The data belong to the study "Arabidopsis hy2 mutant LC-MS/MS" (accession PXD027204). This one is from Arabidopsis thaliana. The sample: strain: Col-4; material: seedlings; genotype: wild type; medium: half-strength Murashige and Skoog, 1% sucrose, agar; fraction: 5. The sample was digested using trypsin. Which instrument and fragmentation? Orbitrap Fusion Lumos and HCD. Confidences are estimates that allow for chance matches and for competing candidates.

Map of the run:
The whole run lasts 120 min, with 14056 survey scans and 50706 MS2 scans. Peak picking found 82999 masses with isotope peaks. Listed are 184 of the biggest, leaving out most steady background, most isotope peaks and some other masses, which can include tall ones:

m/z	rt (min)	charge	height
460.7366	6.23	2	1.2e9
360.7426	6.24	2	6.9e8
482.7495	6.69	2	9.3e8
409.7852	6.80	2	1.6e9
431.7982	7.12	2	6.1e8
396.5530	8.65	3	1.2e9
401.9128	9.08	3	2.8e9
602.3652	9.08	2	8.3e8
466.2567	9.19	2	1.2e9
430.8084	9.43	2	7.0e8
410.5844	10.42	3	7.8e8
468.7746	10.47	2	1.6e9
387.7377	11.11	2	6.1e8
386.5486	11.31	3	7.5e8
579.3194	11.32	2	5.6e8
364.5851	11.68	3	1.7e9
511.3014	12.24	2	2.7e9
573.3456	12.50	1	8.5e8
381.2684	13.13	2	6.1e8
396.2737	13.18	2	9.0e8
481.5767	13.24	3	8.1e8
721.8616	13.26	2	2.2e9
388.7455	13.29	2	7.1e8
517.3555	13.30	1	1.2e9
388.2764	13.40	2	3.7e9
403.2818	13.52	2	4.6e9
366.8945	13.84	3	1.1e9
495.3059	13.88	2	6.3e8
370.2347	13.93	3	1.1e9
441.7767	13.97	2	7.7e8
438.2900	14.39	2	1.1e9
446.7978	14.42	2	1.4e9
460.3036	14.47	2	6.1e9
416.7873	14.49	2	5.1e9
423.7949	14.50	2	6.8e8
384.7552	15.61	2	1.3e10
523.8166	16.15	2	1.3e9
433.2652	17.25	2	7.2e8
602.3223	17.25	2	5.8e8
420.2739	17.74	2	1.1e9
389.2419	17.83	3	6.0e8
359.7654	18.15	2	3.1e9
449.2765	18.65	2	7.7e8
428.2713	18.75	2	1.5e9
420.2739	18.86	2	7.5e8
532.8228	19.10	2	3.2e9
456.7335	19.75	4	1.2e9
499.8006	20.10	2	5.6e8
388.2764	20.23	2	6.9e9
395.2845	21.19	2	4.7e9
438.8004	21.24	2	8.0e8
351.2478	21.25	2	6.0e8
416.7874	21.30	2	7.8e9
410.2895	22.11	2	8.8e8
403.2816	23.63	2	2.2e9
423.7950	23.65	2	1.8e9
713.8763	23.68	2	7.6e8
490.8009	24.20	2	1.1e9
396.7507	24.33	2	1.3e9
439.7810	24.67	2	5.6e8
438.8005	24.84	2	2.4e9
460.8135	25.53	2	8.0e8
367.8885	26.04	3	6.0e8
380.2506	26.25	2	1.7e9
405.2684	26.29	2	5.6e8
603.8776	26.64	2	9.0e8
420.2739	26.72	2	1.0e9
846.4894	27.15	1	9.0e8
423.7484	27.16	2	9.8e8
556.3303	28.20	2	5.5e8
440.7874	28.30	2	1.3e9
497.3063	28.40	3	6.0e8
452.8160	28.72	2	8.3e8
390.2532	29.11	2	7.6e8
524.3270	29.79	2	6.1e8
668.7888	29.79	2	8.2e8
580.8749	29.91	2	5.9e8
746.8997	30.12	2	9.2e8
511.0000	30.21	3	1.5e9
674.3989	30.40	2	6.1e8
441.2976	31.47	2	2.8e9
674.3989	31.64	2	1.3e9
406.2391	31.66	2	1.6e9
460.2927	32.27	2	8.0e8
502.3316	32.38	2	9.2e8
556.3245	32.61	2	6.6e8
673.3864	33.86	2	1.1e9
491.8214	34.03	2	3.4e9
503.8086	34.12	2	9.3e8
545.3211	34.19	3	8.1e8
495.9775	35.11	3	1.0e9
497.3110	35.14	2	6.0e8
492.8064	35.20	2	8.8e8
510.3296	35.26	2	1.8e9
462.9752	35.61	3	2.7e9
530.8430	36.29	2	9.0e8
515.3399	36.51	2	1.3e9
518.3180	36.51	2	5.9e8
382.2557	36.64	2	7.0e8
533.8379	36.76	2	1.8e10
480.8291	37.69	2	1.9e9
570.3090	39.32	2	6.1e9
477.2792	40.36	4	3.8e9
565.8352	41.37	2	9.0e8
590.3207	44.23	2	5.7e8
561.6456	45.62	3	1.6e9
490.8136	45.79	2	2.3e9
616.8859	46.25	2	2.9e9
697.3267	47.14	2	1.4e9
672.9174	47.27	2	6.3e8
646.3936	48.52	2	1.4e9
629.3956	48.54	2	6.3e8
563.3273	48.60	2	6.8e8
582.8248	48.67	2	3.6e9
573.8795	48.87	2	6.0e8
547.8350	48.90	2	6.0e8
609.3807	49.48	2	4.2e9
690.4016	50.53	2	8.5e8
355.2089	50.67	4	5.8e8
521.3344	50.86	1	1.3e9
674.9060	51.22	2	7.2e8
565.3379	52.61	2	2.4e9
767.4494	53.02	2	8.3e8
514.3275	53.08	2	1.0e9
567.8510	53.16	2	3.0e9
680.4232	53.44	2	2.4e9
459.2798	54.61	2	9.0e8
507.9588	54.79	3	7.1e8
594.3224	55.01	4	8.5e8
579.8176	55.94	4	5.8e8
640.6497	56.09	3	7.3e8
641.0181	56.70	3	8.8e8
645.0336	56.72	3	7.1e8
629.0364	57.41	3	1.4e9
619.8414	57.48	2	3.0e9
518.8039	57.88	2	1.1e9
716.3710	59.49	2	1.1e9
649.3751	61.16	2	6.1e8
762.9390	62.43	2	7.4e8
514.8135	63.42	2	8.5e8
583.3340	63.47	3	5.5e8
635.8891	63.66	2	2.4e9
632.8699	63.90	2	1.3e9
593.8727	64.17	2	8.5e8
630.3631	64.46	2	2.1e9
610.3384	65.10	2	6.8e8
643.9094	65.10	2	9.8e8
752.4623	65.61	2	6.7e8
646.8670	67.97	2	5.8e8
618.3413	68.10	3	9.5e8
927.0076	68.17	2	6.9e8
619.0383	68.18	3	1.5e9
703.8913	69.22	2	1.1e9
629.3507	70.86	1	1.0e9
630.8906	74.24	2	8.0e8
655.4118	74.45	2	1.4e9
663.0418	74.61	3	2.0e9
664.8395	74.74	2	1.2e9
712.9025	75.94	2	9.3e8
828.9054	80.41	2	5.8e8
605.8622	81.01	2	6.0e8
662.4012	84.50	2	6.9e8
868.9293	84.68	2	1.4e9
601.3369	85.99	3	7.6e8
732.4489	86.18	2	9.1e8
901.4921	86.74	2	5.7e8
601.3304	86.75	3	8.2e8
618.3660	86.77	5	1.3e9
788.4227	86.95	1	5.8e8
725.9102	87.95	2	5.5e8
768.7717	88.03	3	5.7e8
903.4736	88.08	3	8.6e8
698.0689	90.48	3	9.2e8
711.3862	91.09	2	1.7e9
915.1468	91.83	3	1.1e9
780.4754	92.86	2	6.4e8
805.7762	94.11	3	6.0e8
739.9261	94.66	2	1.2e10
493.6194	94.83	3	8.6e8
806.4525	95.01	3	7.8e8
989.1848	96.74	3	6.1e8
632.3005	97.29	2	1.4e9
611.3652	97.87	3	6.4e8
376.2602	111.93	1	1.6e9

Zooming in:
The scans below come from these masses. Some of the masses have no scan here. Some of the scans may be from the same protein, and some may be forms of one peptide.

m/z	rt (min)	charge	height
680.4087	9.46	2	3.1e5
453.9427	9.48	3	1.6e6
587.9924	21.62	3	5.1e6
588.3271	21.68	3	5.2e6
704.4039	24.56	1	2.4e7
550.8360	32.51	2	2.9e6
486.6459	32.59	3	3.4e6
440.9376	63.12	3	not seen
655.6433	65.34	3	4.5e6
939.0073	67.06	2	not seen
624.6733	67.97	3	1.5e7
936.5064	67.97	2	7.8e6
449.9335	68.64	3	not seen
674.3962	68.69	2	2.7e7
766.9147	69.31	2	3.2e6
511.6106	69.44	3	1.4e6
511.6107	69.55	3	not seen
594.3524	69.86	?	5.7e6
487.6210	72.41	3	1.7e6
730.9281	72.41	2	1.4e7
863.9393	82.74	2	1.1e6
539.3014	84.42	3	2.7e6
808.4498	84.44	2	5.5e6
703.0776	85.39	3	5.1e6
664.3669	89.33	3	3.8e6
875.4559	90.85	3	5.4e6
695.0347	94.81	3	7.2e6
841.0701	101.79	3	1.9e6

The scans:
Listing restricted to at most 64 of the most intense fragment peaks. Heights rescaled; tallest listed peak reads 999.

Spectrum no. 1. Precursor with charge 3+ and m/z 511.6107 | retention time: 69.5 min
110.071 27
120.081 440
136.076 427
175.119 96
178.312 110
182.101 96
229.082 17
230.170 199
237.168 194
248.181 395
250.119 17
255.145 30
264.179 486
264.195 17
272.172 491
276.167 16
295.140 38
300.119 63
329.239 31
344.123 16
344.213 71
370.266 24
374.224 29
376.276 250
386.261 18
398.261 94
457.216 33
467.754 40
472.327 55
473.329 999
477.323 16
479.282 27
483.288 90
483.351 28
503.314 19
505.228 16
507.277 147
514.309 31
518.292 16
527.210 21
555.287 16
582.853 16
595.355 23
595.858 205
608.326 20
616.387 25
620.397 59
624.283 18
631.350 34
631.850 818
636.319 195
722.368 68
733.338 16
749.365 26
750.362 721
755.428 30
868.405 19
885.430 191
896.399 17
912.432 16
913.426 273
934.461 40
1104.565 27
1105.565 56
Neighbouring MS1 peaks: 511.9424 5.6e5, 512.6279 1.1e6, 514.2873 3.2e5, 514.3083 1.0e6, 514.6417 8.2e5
Interpretation: (+229.16)-NYENYFPK(+229.16), 0.99
Source protein: ATP-dependent zinc metalloprotease FTSH 3, mitochondrial (FTSH3, Q84WU8)
Interpreted peaks:
y1: 376.276
y2: 473.329
y2++: 237.168
y3: 620.397
b1: 344.213
b2: 507.277
b3: 636.319
b4: 750.362
b5: 913.426
b4-NH3: 733.338
b5-NH3: 896.399
a2: 479.282
a3: 608.326
a4: 722.368
a5: 885.430
F immonium: 120.081
Y immonium: 136.076
tag ion: 230.170

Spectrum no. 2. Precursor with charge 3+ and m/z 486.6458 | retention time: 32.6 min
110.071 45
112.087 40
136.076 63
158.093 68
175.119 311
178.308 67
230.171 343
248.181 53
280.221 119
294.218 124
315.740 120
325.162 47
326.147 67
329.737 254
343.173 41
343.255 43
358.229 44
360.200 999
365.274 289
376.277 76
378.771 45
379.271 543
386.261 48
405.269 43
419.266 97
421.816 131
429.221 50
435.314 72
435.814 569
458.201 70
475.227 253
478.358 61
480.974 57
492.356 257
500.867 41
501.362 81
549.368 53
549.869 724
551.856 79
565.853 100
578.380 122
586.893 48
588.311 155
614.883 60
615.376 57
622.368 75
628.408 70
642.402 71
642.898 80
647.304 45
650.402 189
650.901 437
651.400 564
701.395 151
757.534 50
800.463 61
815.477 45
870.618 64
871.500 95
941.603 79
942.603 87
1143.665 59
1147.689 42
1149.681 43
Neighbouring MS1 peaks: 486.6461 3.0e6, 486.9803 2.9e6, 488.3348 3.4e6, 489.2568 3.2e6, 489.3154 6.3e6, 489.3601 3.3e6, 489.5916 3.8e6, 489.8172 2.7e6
Interpretation: (+229.16)-K(+229.16)AVIIN(+0.98)GQR, 0.99
Source protein: Beta-galactosidase 4 (BGAL4, Q9SCV8) (or a close relative)
Interpreted peaks:
y1: 175.119
y3: 360.200
y4: 475.227
y5: 588.311
y6: 701.395
y7: 800.463
y8: 871.500
b1++: 294.218
b2++: 329.737
b3: 757.534
b3++: 379.271
b4: 870.618
b4++: 435.814
b5++: 492.356
b6++: 549.869
b7++: 578.380
y1-NH3: 158.093
y3-NH3: 343.173
y4-NH3: 458.201
parent-NH3+++: 480.974
R-NH3 immonium: 112.087
tag ion: 230.171

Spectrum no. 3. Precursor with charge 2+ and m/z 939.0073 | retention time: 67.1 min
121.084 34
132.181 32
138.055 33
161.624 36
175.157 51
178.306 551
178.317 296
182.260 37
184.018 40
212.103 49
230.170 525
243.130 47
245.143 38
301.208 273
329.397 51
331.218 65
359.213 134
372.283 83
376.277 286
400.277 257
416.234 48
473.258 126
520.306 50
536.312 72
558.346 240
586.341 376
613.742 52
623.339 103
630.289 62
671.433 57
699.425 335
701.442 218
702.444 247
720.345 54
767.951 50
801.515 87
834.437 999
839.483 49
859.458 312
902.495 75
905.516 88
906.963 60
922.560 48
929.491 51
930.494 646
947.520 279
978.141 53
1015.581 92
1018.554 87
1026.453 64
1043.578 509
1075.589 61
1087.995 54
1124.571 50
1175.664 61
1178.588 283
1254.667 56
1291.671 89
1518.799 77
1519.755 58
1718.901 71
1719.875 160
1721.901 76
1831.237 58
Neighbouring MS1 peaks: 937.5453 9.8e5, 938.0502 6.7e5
Interpretation: (+229.16)-EGGLIC(+57.02)ALPNSC(+57.02)K(+229.16), 0.99
Source protein: SEC12-like protein 2 (STL2P, Q39221)
Interpreted peaks:
y1: 376.277
y2: 536.312
y3: 623.339
y5: 834.437
y6: 947.520
y7: 1018.554
y8: 1178.588
y9: 1291.671
y12: 1518.799
b1: 359.213
b2: 416.234
b3: 473.258
b4: 586.341
b5: 699.425
b6: 859.458
b7: 930.494
b8: 1043.578
b10: 1254.667
a1: 331.218
a4: 558.346
a5: 671.433
a7: 902.495
a8: 1015.581
int PN: 212.103
tag ion: 230.170

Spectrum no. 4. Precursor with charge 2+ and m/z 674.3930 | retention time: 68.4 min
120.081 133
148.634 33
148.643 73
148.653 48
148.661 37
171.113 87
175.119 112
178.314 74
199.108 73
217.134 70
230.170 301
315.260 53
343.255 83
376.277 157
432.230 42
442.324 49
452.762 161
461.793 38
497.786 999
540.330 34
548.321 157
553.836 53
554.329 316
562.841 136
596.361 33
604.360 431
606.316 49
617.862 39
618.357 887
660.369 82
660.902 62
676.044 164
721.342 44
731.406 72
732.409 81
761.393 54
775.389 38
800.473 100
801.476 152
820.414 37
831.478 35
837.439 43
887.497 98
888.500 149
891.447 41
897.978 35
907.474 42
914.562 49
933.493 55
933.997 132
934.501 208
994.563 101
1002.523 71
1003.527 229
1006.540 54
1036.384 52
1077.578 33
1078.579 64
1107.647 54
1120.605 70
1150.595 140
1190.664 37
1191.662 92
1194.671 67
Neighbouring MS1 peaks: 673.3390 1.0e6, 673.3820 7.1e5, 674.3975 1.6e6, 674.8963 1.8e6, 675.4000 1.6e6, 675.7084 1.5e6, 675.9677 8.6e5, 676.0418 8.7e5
Interpretation: (+229.16)-LVVGSDLPYR, 0.90
Source protein: SEC12-like protein 2 (STL2P, Q39221)
Interpreted peaks:
y1: 175.119
y4: 548.321
b1: 343.255
b2: 442.324
b6: 800.473
a1: 315.260
tag ion: 230.170

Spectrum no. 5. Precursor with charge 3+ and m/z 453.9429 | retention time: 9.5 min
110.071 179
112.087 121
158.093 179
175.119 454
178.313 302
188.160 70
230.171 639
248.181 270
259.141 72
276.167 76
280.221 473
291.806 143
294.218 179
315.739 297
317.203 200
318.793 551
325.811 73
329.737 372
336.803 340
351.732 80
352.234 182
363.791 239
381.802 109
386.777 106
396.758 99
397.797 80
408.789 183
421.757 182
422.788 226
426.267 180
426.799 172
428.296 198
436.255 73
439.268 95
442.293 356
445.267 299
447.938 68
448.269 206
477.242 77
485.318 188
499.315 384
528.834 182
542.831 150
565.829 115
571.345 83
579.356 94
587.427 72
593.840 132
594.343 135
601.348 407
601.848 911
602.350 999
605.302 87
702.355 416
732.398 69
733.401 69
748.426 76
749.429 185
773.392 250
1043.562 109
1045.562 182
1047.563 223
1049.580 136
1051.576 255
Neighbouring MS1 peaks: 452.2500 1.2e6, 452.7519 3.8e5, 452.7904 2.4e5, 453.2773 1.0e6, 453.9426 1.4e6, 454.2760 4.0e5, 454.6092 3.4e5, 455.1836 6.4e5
Interpretation: (+229.16)-K(+229.16)APQNSTR, 0.99
Source protein: Probable pectinesterase/pectinesterase inhibitor 34 (PME34, Q9M3B0)
Interpreted peaks:
y1: 175.119
y2: 276.167
y4: 477.242
y5: 605.302
y6: 702.355
y7: 773.392
b1: 587.427
b1++: 294.218
b2++: 329.737
b4++: 442.293
b5++: 499.315
b6++: 542.831
y1-NH3: 158.093
y2-NH3: 259.141
parent-H2O+++: 447.938
parent-NH3+++: 448.269
R-NH3 immonium: 112.087
tag ion: 230.171

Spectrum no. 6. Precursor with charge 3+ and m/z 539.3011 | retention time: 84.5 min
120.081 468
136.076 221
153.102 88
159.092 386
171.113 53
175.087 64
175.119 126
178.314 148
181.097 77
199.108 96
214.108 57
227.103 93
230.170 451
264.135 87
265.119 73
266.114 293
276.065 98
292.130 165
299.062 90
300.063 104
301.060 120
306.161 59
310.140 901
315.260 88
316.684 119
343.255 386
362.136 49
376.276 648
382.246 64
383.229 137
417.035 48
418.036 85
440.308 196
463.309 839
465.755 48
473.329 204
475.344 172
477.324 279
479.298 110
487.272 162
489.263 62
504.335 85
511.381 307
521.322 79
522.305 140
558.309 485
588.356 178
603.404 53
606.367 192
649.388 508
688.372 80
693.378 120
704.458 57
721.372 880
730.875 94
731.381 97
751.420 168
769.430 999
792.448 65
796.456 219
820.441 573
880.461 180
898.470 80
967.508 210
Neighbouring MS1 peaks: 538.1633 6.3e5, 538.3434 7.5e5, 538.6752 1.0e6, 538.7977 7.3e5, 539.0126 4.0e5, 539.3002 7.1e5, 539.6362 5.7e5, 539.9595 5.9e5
Interpretation: (+229.16)-QEAYVFWSK(+229.16), 0.99
Source protein: Beta-galactosidase 4 (BGAL4, Q9SCV8)
Interpreted peaks:
y1: 376.276
y2: 463.309
y3: 649.388
y4: 796.456
b2: 487.272
b3: 558.309
b4: 721.372
b5: 820.441
b6: 967.508
y3-NH3++: 316.684
a4: 693.378
a5: 792.448
F immonium: 120.081
Y immonium: 136.076
W immonium: 159.092
tag ion: 230.170

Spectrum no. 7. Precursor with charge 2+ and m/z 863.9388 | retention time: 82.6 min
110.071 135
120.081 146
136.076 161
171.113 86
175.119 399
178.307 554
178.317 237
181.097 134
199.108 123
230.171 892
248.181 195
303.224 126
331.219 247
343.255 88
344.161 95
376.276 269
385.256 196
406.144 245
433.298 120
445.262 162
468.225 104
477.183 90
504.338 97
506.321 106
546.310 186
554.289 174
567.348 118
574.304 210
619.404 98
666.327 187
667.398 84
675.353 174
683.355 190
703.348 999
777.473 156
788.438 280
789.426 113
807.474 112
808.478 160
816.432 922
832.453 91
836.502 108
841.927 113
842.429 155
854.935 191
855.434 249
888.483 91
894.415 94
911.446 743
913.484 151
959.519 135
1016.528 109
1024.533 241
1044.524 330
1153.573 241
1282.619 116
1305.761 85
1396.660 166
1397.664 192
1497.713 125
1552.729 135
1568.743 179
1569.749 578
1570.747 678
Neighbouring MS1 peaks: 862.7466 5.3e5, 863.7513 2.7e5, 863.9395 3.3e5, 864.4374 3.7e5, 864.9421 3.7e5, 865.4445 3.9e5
Interpretation: (+229.16)-TNEEIPMPTYFR, 0.99
Source protein: Folylpolyglutamate synthase (FPGS1, F4K2A1)
Interpreted peaks:
y1: 175.119
y5: 683.355
y7: 911.446
y8: 1024.533
y9: 1153.573
y10: 1282.619
y11: 1396.660
b1: 331.219
b2: 445.262
b3: 574.304
b4: 703.348
b5: 816.432
b6: 913.484
b7: 1044.524
y3-NH3: 468.225
y5-NH3: 666.327
y7-NH3: 894.415
a1: 303.224
a3: 546.310
a4: 675.353
a5: 788.438
a7: 1016.528
parent-H2O++: 854.935
parent-NH3++: 855.434
int PT-CO: 171.113
int PT-H2O: 181.097
int PT: 199.108
F immonium: 120.081
Y immonium: 136.076
tag ion: 230.171
y11 M+1: 1397.664

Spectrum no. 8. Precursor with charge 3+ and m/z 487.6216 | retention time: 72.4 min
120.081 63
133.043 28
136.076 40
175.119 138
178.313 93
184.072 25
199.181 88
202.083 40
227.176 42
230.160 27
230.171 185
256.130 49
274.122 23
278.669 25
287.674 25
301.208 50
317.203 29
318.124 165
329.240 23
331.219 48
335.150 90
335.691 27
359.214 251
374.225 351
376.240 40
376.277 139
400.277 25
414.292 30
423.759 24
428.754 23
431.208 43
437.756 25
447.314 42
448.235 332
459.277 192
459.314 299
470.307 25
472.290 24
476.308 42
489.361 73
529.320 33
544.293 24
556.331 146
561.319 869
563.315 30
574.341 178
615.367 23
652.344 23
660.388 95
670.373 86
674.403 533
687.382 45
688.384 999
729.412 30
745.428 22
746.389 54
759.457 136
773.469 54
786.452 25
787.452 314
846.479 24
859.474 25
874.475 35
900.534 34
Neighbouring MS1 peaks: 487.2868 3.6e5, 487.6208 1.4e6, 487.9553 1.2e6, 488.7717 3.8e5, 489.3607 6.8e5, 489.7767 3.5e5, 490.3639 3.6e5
Interpretation: (+229.16)-SGISNVILIC(+57.02)R, 0.99
Source protein: SEC12-like protein 2 (STL2P, Q39221)
Interpreted peaks:
y1: 175.119
y2: 335.150
y3: 448.235
y4: 561.319
y5: 674.403
y6: 773.469
b1: 317.203
b2: 374.225
b4: 574.341
b5: 688.384
b6: 787.452
b7: 900.534
y2-NH3: 318.124
y3-NH3: 431.208
y4-NH3: 544.293
b4-H2O: 556.331
b5-H2O: 670.373
a3: 459.314
a5: 660.388
a6: 759.457
int SN-H2O: 184.072
int IL-CO: 199.181
int SN: 202.083
int IL: 227.176
int IC(+57.02): 274.122
C(cam) immonium: 133.043
tag ion: 230.171

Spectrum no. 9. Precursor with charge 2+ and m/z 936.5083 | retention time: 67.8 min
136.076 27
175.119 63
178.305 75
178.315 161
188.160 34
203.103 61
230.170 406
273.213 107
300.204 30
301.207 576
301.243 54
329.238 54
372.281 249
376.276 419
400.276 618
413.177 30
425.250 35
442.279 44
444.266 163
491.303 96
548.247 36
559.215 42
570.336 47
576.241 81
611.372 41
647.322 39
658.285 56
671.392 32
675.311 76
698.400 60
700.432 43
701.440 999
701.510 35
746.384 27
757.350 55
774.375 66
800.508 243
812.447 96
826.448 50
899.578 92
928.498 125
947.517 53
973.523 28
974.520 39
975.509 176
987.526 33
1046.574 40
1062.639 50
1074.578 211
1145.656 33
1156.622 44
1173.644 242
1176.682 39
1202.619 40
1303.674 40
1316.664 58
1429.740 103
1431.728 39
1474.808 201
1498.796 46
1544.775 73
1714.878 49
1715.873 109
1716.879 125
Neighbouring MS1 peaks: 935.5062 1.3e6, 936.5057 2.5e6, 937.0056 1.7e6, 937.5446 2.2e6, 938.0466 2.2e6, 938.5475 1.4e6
Interpretation: (+229.16)-VDLNTNSLSEQPLGR, 0.90
Source protein: SEC12-like protein 2 (STL2P, Q39221)
Interpreted peaks:
y1: 175.119
y4: 442.279
y5: 570.336
b1: 329.238
b2: 444.266
b4: 671.392
b7: 973.523
y4-NH3: 425.250
a1: 301.243
tag ion: 230.170

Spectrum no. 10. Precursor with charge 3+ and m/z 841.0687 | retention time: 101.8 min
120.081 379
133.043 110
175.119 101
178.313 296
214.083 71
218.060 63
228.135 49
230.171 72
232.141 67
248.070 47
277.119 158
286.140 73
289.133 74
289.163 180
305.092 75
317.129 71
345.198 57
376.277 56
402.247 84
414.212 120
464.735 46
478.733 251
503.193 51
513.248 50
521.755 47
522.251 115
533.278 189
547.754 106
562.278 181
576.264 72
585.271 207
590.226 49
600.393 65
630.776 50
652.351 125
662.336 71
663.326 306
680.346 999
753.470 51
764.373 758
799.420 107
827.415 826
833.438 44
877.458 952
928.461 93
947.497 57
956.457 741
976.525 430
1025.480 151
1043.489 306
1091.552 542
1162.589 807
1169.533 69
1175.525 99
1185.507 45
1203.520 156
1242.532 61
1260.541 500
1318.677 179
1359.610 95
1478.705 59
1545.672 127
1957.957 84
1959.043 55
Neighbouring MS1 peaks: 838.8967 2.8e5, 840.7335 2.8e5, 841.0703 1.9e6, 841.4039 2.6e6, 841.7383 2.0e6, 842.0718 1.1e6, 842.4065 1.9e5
Interpretation: (+229.16)-DSTFFESC(+57.02)GVADVITTC(+57.02)LGGR, 0.99
Source protein: Glycerol-3-phosphate dehydrogenase [NAD(+)] 1, chloroplastic (DHAPRD, Q9SCX9)
Interpreted peaks:
y1: 175.119
y2: 232.141
y3: 289.163
y4: 402.247
y5: 562.278
y6: 663.326
y7: 764.373
y8: 877.458
y9: 976.525
y10: 1091.552
y11: 1162.589
y13: 1318.677
y14: 1478.705
b1: 345.198
b3: 533.278
b4: 680.346
b5: 827.415
b6: 956.457
b7: 1043.489
b8: 1203.520
b9: 1260.541
b10: 1359.610
b12: 1545.672
b4-H2O: 662.336
b7-H2O: 1025.480
b8-H2O: 1185.507
b9-H2O: 1242.532
a4: 652.351
a5: 799.420
a6: 928.461
a8: 1175.525
int C(+57.02)G: 218.060
int GVA: 228.135
int SC(+57.02): 248.070
int FE: 277.119
int VAD: 286.140
int SC(+57.02)G: 305.092
int C(+57.02)GV: 317.129
F immonium: 120.081
C(cam) immonium: 133.043
tag ion: 230.171

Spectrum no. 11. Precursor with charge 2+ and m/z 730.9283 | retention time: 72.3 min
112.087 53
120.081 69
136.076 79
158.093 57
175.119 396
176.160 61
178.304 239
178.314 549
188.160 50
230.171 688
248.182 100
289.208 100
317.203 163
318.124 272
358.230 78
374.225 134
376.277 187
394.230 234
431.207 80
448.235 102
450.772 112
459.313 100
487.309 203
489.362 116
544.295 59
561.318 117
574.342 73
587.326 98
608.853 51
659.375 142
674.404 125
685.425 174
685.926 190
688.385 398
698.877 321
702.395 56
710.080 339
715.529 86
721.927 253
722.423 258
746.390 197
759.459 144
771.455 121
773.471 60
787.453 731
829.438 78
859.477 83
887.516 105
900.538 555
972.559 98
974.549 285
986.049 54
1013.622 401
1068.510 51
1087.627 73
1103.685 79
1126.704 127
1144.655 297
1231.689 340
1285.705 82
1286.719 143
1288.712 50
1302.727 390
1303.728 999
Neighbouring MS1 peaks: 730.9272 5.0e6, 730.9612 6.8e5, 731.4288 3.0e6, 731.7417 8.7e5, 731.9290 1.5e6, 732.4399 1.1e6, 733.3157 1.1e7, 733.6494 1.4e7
Same neutral mass as scan 8, in a different charge state and at about the same time. Shared peaks include scan 8's b5, b6, b7, y1, y3, y4, y5 and y6.
Interpretation: (+229.16)-SGISNVILIC(+57.02)R, 0.99
Source protein: SEC12-like protein 2 (STL2P, Q39221)
Interpreted peaks:
y1: 175.119
y3: 448.235
y4: 561.318
y5: 674.404
y6: 773.471
y7: 887.516
y8: 974.549
y9: 1087.627
y10: 1144.655
b1: 317.203
b2: 374.225
b3: 487.309
b4: 574.342
b5: 688.385
b6: 787.453
b7: 900.538
b8: 1013.622
b9: 1126.704
y1-NH3: 158.093
y2-NH3: 318.124
y3-NH3: 431.207
y4-NH3: 544.295
a1: 289.208
a3: 459.313
a6: 759.459
parent-H2O++: 721.927
R-NH3 immonium: 112.087
tag ion: 230.171
parent-H2O++ M+1: 722.423

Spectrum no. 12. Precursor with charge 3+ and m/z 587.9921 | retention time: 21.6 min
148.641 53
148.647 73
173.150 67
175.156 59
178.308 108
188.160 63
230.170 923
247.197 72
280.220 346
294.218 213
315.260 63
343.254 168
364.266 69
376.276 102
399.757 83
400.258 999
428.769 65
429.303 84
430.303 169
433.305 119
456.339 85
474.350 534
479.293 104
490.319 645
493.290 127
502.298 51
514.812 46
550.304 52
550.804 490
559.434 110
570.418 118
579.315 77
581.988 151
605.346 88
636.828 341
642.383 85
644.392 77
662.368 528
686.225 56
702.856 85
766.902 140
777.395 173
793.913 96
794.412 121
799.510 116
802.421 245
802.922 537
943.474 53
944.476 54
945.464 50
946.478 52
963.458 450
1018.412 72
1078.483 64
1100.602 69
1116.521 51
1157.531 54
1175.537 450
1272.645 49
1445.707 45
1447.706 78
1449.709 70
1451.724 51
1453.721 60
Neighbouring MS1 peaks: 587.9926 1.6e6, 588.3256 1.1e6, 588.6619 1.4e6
Interpretation: (+229.16)-K(+229.16)PDGEDGDGGK(+229.16), 0.99
Source protein: Suppressor of mec-8 and unc-52 protein homolog 2 (SMU2, O48713)
Interpreted peaks:
y1: 376.276
y3: 490.319
y4: 605.346
y5: 662.368
y6: 777.395
y8: 963.458
y9: 1078.483
y10: 1175.537
b1++: 294.218
b3: 799.510
b3++: 400.258
b4++: 428.769
b5++: 493.290
b6: 1100.602
b6++: 550.804
b7++: 579.315
b8: 1272.645
b8++: 636.828
y10-H2O: 1157.531
a1: 559.434
parent-H2O+++: 581.988
tag ion: 230.170

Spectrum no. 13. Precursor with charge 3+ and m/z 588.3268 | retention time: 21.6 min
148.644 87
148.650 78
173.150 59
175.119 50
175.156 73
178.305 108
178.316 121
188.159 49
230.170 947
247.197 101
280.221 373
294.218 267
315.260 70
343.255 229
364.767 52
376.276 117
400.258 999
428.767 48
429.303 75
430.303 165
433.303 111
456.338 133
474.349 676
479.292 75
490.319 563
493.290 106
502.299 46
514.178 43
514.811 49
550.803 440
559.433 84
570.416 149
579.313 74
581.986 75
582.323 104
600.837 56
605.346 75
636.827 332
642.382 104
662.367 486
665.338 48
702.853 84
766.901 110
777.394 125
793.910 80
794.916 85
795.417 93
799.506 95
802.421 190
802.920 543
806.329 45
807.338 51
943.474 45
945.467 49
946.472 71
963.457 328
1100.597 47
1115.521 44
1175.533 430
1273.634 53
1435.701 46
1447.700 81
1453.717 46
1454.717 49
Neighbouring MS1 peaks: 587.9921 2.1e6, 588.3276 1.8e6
Interpretation: (+229.16)-K(+229.16)PDGEDGDGGK(+229.16) via the M+1 peak, 0.99
Source protein: Suppressor of mec-8 and unc-52 protein homolog 2 (SMU2, O48713)
Interpreted peaks:
y1: 376.276
y3: 490.319
y4: 605.346
y5: 662.367
y6: 777.394
y8: 963.457
y10: 1175.533
b1++: 294.218
b3: 799.506
b3++: 400.258
b4++: 428.767
b5++: 493.290
b6: 1100.597
b6++: 550.803
b7++: 579.313
b8++: 636.827
b9++: 665.338
a1: 559.433
parent-H2O+++: 581.986
int PDGED: 514.178
tag ion: 230.170
parent-H2O+++ M+1: 582.323

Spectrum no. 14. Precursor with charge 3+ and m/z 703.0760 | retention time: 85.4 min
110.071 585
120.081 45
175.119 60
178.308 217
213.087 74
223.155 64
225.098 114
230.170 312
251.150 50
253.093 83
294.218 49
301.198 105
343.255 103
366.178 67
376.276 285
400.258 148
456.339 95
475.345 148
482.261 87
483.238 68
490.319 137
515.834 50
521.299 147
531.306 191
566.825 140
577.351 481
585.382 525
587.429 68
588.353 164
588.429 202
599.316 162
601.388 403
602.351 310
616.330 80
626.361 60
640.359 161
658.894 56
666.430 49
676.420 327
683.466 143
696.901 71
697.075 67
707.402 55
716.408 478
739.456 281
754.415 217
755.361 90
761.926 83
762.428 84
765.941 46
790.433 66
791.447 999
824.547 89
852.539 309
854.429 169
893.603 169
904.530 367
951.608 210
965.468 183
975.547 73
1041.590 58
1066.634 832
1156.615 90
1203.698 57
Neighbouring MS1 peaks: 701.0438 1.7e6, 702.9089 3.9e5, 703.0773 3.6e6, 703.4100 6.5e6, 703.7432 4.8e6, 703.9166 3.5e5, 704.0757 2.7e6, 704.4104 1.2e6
Interpretation: (+229.16)-LLEPGLVDHIDVSNK(+229.16), 0.99
Source protein: ATP-dependent zinc metalloprotease FTSH 3, mitochondrial (FTSH3, Q84WU8)
Interpreted peaks:
y1: 376.276
y2: 490.319
y3: 577.351
y4: 676.420
y5: 791.447
y6: 904.530
y7: 1041.590
y7++: 521.299
y8: 1156.615
y12++: 761.926
b1: 343.255
b2: 456.339
b3: 585.382
b5: 739.456
b6: 852.539
b7: 951.608
b8: 1066.634
b9: 1203.698
b9++: 602.351
b10++: 658.894
b11++: 716.408
b12++: 765.941
b11-H2O++: 707.402
a6: 824.547
parent-H2O+++: 697.075
int HI-CO: 223.155
int DH-CO: 225.098
int HI: 251.150
int DH: 253.093
int DHI: 366.178
int PGLVD: 482.261
H immonium: 110.071
tag ion: 230.170
y12++ M+1: 762.428

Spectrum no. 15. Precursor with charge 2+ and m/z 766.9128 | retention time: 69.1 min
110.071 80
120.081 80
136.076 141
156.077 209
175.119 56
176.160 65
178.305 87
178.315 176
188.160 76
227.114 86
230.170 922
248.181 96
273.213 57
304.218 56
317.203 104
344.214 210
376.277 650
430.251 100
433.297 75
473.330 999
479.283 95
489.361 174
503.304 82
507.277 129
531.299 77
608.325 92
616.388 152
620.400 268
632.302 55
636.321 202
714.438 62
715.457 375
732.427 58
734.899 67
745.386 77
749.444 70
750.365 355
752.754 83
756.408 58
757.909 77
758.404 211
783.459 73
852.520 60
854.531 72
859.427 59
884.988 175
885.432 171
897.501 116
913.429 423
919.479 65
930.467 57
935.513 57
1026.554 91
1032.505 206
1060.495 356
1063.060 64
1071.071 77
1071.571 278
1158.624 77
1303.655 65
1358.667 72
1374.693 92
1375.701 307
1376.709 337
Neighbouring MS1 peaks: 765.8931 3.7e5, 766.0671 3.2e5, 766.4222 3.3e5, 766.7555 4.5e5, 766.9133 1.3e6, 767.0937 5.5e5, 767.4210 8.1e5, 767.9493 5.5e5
Same neutral mass as scan 1, at another charge and at about the same time. Recurring here: that scan's b1, b2, b3, b4, b5, y1, y2 and y3.
Interpretation: (+229.16)-NYENYFPK(+229.16), 0.99
Source protein: ATP-dependent zinc metalloprotease FTSH 3, mitochondrial (FTSH3, Q84WU8)
Interpreted peaks:
y1: 376.277
y2: 473.330
y3: 620.400
y4: 783.459
y5: 897.501
y6: 1026.554
b1: 344.214
b2: 507.277
b3: 636.321
b4: 750.365
b5: 913.429
b6: 1060.495
a2: 479.283
a3: 608.325
a5: 885.432
a6: 1032.505
parent-H2O++: 757.909
parent-NH3++: 758.404
F immonium: 120.081
Y immonium: 136.076
tag ion: 230.170

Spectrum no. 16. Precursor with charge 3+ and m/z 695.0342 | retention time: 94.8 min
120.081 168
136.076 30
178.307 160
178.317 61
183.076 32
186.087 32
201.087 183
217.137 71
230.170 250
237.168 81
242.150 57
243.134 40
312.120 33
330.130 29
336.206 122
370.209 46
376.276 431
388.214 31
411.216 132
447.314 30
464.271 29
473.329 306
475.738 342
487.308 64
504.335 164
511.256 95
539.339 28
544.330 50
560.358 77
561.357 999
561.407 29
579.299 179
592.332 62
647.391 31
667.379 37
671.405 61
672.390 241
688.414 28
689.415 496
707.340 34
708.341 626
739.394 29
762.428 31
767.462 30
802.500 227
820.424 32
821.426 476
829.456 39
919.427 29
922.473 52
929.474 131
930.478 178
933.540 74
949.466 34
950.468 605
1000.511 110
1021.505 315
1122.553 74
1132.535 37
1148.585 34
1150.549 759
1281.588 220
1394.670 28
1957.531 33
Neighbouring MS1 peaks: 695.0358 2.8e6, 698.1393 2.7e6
Interpretation: (+229.16)-SFDELEAEMLQGQK(+229.16), 0.99
Source protein: Glycerol-3-phosphate dehydrogenase [NAD(+)] 1, chloroplastic (DHAPRD, Q9SCX9)
Interpreted peaks:
y1: 376.276
y2: 504.335
y3: 561.357
y4: 689.415
y5: 802.500
y6: 933.540
b2: 464.271
b3: 579.299
b4: 708.341
b5: 821.426
b6: 950.468
b7: 1021.505
b8: 1150.549
b9: 1281.588
b10: 1394.670
y2-NH3: 487.308
y3-NH3: 544.330
y4-H2O: 671.405
y4-NH3: 672.390
b8-H2O: 1132.535
a6: 922.473
a8: 1122.553
int EA-H2O: 183.076
int QG: 186.087
int EA: 201.087
int LQ: 242.150
int EL: 243.134
int EAE-H2O: 312.120
int EAE: 330.130
F immonium: 120.081
tag ion: 230.170

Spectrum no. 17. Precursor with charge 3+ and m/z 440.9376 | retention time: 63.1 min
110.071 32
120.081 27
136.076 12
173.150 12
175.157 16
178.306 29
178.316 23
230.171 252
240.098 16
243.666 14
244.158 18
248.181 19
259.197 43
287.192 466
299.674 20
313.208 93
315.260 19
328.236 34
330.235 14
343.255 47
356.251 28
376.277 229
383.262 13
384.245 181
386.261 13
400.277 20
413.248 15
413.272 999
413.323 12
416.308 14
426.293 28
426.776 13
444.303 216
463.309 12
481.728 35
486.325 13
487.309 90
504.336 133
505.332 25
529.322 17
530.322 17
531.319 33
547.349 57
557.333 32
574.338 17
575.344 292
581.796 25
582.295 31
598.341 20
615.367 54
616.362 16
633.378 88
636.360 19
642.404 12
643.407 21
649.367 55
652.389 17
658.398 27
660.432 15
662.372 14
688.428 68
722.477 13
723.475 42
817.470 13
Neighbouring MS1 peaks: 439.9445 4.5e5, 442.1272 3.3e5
Interpretation: (+229.16)-LTMIEQK(+229.16), 0.95
Source protein: SEC12-like protein 2 (STL2P, Q39221)
Interpreted peaks:
y1: 376.277
y2: 504.336
y3: 633.378
b1: 343.255
b2: 444.303
b3: 575.344
b4: 688.428
b5: 817.470
y2-H2O: 486.325
y2-NH3: 487.309
y2-NH3++: 244.158
y3-H2O: 615.367
b2-H2O: 426.293
b3-H2O: 557.333
a1: 315.260
a2: 416.308
a3: 547.349
a4: 660.432
tag ion: 230.171

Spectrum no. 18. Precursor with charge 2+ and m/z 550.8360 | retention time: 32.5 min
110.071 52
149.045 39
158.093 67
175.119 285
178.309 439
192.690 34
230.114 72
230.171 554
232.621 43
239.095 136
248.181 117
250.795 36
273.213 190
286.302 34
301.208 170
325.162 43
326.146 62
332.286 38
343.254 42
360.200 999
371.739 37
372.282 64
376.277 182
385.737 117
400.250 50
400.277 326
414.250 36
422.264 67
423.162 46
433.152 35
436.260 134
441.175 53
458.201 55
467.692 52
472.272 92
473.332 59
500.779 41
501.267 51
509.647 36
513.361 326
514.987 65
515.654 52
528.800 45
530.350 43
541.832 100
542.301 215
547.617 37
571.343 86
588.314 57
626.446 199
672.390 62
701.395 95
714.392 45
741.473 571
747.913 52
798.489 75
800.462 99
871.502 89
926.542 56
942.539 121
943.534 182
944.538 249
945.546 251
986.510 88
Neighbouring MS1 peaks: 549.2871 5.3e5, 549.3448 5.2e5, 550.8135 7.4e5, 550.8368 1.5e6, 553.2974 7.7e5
Relative to scan 2, the neutral mass is about 357.26 Da lighter. Shared peaks include that scan's y1, y3, y5, y6 and y7. Moved by the same mass: scan 2's b3 to 400.277 (b2 here), b4 to 513.361 (b3 here).
Interpretation: (+229.16)-AVIIN(+0.98)GQR, 0.99
Source protein: Beta-galactosidase 4 (BGAL4, Q9SCV8) (or a close relative)
Interpreted peaks:
y1: 175.119
y3: 360.200
y5: 588.314
y6: 701.395
y7: 800.462
b1: 301.208
b2: 400.277
b3: 513.361
b4: 626.446
b5: 741.473
b6: 798.489
y1-NH3: 158.093
y4-NH3: 458.201
a1: 273.213
a2: 372.282
parent-H2O++: 541.832
tag ion: 230.171

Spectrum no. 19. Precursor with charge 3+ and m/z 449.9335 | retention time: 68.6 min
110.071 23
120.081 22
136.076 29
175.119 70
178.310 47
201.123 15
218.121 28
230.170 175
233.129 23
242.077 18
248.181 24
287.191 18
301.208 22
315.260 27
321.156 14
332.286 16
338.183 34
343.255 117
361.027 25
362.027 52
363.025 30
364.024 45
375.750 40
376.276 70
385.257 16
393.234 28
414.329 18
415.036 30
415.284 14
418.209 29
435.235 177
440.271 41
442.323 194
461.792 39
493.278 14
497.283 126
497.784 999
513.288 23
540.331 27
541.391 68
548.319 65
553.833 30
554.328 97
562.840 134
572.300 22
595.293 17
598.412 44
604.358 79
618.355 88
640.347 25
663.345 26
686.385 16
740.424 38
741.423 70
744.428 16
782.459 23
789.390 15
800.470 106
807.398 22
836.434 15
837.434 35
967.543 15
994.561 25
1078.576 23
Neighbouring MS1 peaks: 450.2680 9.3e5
Same neutral mass as scan 4, in a different charge state and at about the same time. The peaks in common include scan 4's b1, b2, b6, y1 and y4.
Interpretation: (+229.16)-LVVGSDLPYR, 0.99
Source protein: SEC12-like protein 2 (STL2P, Q39221)
Interpreted peaks:
y1: 175.119
y2: 338.183
y3: 435.235
y3++: 218.121
y4: 548.319
y5: 663.345
y7: 807.398
b1: 343.255
b2: 442.323
b3: 541.391
b4: 598.412
b6: 800.470
y2-NH3: 321.156
y3-NH3: 418.209
y7-H2O: 789.390
b6-H2O: 782.459
a1: 315.260
a2: 414.329
Y immonium: 136.076
tag ion: 230.170

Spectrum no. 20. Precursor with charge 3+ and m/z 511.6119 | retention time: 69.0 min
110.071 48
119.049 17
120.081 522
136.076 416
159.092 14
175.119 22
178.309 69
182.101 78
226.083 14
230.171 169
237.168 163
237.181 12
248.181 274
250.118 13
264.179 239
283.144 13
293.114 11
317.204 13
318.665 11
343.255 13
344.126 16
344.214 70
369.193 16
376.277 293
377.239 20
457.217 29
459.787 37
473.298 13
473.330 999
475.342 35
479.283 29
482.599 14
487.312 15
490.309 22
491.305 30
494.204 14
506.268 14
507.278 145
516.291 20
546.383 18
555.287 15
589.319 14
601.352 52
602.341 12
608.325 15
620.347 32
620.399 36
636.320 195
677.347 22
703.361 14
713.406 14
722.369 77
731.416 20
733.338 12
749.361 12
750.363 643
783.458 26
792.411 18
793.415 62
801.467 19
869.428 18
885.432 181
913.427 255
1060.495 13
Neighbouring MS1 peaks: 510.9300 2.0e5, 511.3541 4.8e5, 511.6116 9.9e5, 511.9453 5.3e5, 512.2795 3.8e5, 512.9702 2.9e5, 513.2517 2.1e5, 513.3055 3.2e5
The same neutral mass as scan 15, at another charge and at about the same time. The peaks in common include scan 15's b3, b4, b5, b6, y1, y2, y3 and y4.
Interpretation: (+229.16)-NYENYFPK(+229.16), 0.99
Source protein: ATP-dependent zinc metalloprotease FTSH 3, mitochondrial (FTSH3, Q84WU8)
Interpreted peaks:
y1: 376.277
y2: 473.330
y2++: 237.168
y3: 620.399
y4: 783.458
b1: 344.214
b2: 507.278
b3: 636.320
b4: 750.363
b5: 913.427
b6: 1060.495
b4-NH3: 733.338
a2: 479.283
a3: 608.325
a4: 722.369
a5: 885.432
int YE: 293.114
F immonium: 120.081
Y immonium: 136.076
tag ion: 230.171

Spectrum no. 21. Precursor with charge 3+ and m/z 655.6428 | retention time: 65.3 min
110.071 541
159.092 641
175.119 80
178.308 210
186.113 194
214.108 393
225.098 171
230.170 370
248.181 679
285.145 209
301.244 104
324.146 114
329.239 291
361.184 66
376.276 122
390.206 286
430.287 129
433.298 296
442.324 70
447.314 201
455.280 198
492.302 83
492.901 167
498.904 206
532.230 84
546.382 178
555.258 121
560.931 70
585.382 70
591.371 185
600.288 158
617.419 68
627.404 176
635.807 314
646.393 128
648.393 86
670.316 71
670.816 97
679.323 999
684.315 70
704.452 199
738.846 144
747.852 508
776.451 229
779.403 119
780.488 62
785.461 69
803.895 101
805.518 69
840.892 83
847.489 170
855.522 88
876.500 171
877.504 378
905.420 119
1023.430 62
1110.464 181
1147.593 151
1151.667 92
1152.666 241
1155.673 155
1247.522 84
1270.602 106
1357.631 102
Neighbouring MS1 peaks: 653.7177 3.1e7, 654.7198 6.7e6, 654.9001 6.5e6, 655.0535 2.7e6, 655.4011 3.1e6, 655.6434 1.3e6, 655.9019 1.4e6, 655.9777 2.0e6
Interpretation: no confident match

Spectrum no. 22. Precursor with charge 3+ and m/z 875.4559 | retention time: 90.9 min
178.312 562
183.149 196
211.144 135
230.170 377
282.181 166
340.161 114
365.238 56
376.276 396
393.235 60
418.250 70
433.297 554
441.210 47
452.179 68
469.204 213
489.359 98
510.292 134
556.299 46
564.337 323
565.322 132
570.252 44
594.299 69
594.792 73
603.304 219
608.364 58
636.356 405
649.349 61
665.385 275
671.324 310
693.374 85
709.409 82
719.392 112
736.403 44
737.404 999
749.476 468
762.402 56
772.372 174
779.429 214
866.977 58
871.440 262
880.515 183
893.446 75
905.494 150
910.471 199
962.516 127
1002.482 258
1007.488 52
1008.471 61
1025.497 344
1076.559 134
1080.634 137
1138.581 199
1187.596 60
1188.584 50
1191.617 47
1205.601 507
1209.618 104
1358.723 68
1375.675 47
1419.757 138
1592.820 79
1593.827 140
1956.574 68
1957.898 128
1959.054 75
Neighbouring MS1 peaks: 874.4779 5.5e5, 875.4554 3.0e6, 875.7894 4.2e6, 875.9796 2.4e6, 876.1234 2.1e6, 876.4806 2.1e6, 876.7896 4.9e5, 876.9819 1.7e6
Interpretation: (+229.16)-STFATPAGNEPLALDMNTMGK(+229.16), 0.99
Source protein: Beta-galactosidase 4 (BGAL4, Q9SCV8)
Interpreted peaks:
y1: 376.276
y2: 433.297
y3: 564.337
y4: 665.385
y5: 779.429
y6: 910.471
y7: 1025.497
y8: 1138.581
y9: 1209.618
y11: 1419.757
b2: 418.250
b3: 565.322
b4: 636.356
b5: 737.404
b7: 905.494
b8: 962.516
b9: 1076.559
b10: 1205.601
y5-NH3: 762.402
y6-NH3: 893.446
y7-H2O: 1007.488
y7-NH3: 1008.471
y9-H2O: 1191.617
b5-H2O: 719.392
b10-H2O: 1187.596
b10-NH3: 1188.584
a4: 608.364
a5: 709.409
int PL-CO: 183.149
int PL: 211.144
int PLA: 282.181
int PAGN: 340.161
int PAGNE: 469.204
int PLALD: 510.292
tag ion: 230.170
Another precursor seems to contribute: (+229.16)-YYDTVMPYLK(+229.16)/2 at m/z 875.98, with y2 489.359, b2 556.299, b3 671.324, y4 749.476, b4 772.372, b5 871.440, y5 880.515, b6 1002.482, y7 1080.634, y9 1358.723, b9 1375.675

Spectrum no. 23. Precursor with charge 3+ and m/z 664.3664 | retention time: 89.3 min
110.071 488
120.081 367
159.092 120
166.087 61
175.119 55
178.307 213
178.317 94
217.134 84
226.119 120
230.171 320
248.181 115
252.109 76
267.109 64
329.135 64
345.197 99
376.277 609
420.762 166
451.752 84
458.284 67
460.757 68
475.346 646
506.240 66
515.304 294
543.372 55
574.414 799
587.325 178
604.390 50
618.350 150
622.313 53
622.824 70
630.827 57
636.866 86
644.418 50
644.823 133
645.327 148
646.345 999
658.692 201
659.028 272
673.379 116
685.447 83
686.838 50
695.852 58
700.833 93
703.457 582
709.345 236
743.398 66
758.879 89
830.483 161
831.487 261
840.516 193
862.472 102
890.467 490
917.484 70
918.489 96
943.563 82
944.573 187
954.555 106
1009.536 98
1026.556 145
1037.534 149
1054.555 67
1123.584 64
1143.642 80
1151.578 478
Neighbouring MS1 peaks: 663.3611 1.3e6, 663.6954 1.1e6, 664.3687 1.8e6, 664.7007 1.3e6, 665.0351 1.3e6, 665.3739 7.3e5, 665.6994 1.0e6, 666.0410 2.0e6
Interpretation: (+229.16)-DLGMPFFNHEVVK(+229.16), 0.99
Source protein: MA3 DOMAIN-CONTAINING TRANSLATION REGULATORY FACTOR 4 (MRF4, Q9STL9) (or a close relative)
Interpreted peaks:
y1: 376.277
y2: 475.346
y3: 574.414
y4: 703.457
y5: 840.516
y5++: 420.762
y6: 954.555
y9++: 673.379
b1: 345.197
b2: 458.284
b3: 515.304
b4: 646.345
b5: 743.398
b6: 890.467
b7: 1037.534
b8: 1151.578
b9++: 644.823
b10++: 709.345
b11++: 758.879
y4-H2O: 685.447
b10-NH3++: 700.833
a4: 618.350
a6: 862.472
a7: 1009.536
a8: 1123.584
parent-NH3+++: 658.692
int NH: 252.109
int HE: 267.109
int PFFN: 506.240
H immonium: 110.071
F immonium: 120.081
tag ion: 230.171
b9++ M+1: 645.327
parent-NH3+++ M+1: 659.028

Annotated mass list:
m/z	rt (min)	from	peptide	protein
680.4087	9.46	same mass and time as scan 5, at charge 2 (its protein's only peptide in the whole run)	(+229.16)-K(+229.16)APQNSTR	PME34 (rests on one peptide)
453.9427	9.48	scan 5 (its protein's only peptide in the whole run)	(+229.16)-K(+229.16)APQNSTR	PME34 (rests on one peptide)
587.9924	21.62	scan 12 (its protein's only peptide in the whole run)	(+229.16)-K(+229.16)PDGEDGDGGK(+229.16)	SMU2 (rests on one peptide)
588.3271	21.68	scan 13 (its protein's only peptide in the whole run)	(+229.16)-K(+229.16)PDGEDGDGGK(+229.16) via the M+1 peak	SMU2 (rests on one peptide)
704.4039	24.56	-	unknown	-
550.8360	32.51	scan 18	(+229.16)-AVIIN(+0.98)GQR	BGAL4 (or a close relative)
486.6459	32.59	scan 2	(+229.16)-K(+229.16)AVIIN(+0.98)GQR	BGAL4 (or a close relative)
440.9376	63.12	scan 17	(+229.16)-LTMIEQK(+229.16)	STL2P
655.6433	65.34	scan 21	unknown	-
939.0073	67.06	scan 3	(+229.16)-EGGLIC(+57.02)ALPNSC(+57.02)K(+229.16)	STL2P
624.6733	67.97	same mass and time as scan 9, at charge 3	(+229.16)-VDLNTNSLSEQPLGR	STL2P
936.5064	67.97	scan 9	(+229.16)-VDLNTNSLSEQPLGR	STL2P
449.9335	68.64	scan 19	(+229.16)-LVVGSDLPYR	STL2P
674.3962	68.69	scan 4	(+229.16)-LVVGSDLPYR	STL2P
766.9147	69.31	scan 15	(+229.16)-NYENYFPK(+229.16)	FTSH3
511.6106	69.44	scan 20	(+229.16)-NYENYFPK(+229.16)	FTSH3
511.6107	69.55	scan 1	(+229.16)-NYENYFPK(+229.16)	FTSH3
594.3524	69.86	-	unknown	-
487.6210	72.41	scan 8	(+229.16)-SGISNVILIC(+57.02)R	STL2P
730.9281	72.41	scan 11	(+229.16)-SGISNVILIC(+57.02)R	STL2P
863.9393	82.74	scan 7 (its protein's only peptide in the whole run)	(+229.16)-TNEEIPMPTYFR	FPGS1 (rests on one peptide)
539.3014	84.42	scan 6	(+229.16)-QEAYVFWSK(+229.16)	BGAL4
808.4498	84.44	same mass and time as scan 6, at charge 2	(+229.16)-QEAYVFWSK(+229.16)	BGAL4
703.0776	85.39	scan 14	(+229.16)-LLEPGLVDHIDVSNK(+229.16)	FTSH3
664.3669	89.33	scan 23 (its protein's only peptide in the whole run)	(+229.16)-DLGMPFFNHEVVK(+229.16)	MRF4 (or a close relative) (rests on one peptide)
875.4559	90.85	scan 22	(+229.16)-STFATPAGNEPLALDMNTMGK(+229.16)	BGAL4
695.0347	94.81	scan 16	(+229.16)-SFDELEAEMLQGQK(+229.16)	DHAPRD
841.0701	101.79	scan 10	(+229.16)-DSTFFESC(+57.02)GVADVITTC(+57.02)LGGR	DHAPRD

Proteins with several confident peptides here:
- Scans 1, 14, 15 and 20: 2 peptides of ATP-dependent zinc metalloprotease FTSH 3, mitochondrial (FTSH3, Q84WU8). These scans cover residues 92-99 and 168-182 of its 809 residues.
- Scans 2, 6, 18 and 22: 4 peptides of Beta-galactosidase 4 (BGAL4, Q9SCV8). These scans cover residues 34-42, 361-369 and 623-643 of its 724 residues. 2 of the peptides could also come from a close relative.
- Scans 3, 4, 8, 9, 11, 17 and 19: 5 peptides of SEC12-like protein 2 (STL2P, Q39221). These scans cover residues 71-106, 113-125 and 354-360 of its 393 residues.
- Scans 10 and 16: 2 peptides of Glycerol-3-phosphate dehydrogenase [NAD(+)] 1, chloroplastic (DHAPRD, Q9SCX9). These scans cover residues 301-321 and 337-350 of its 400 residues.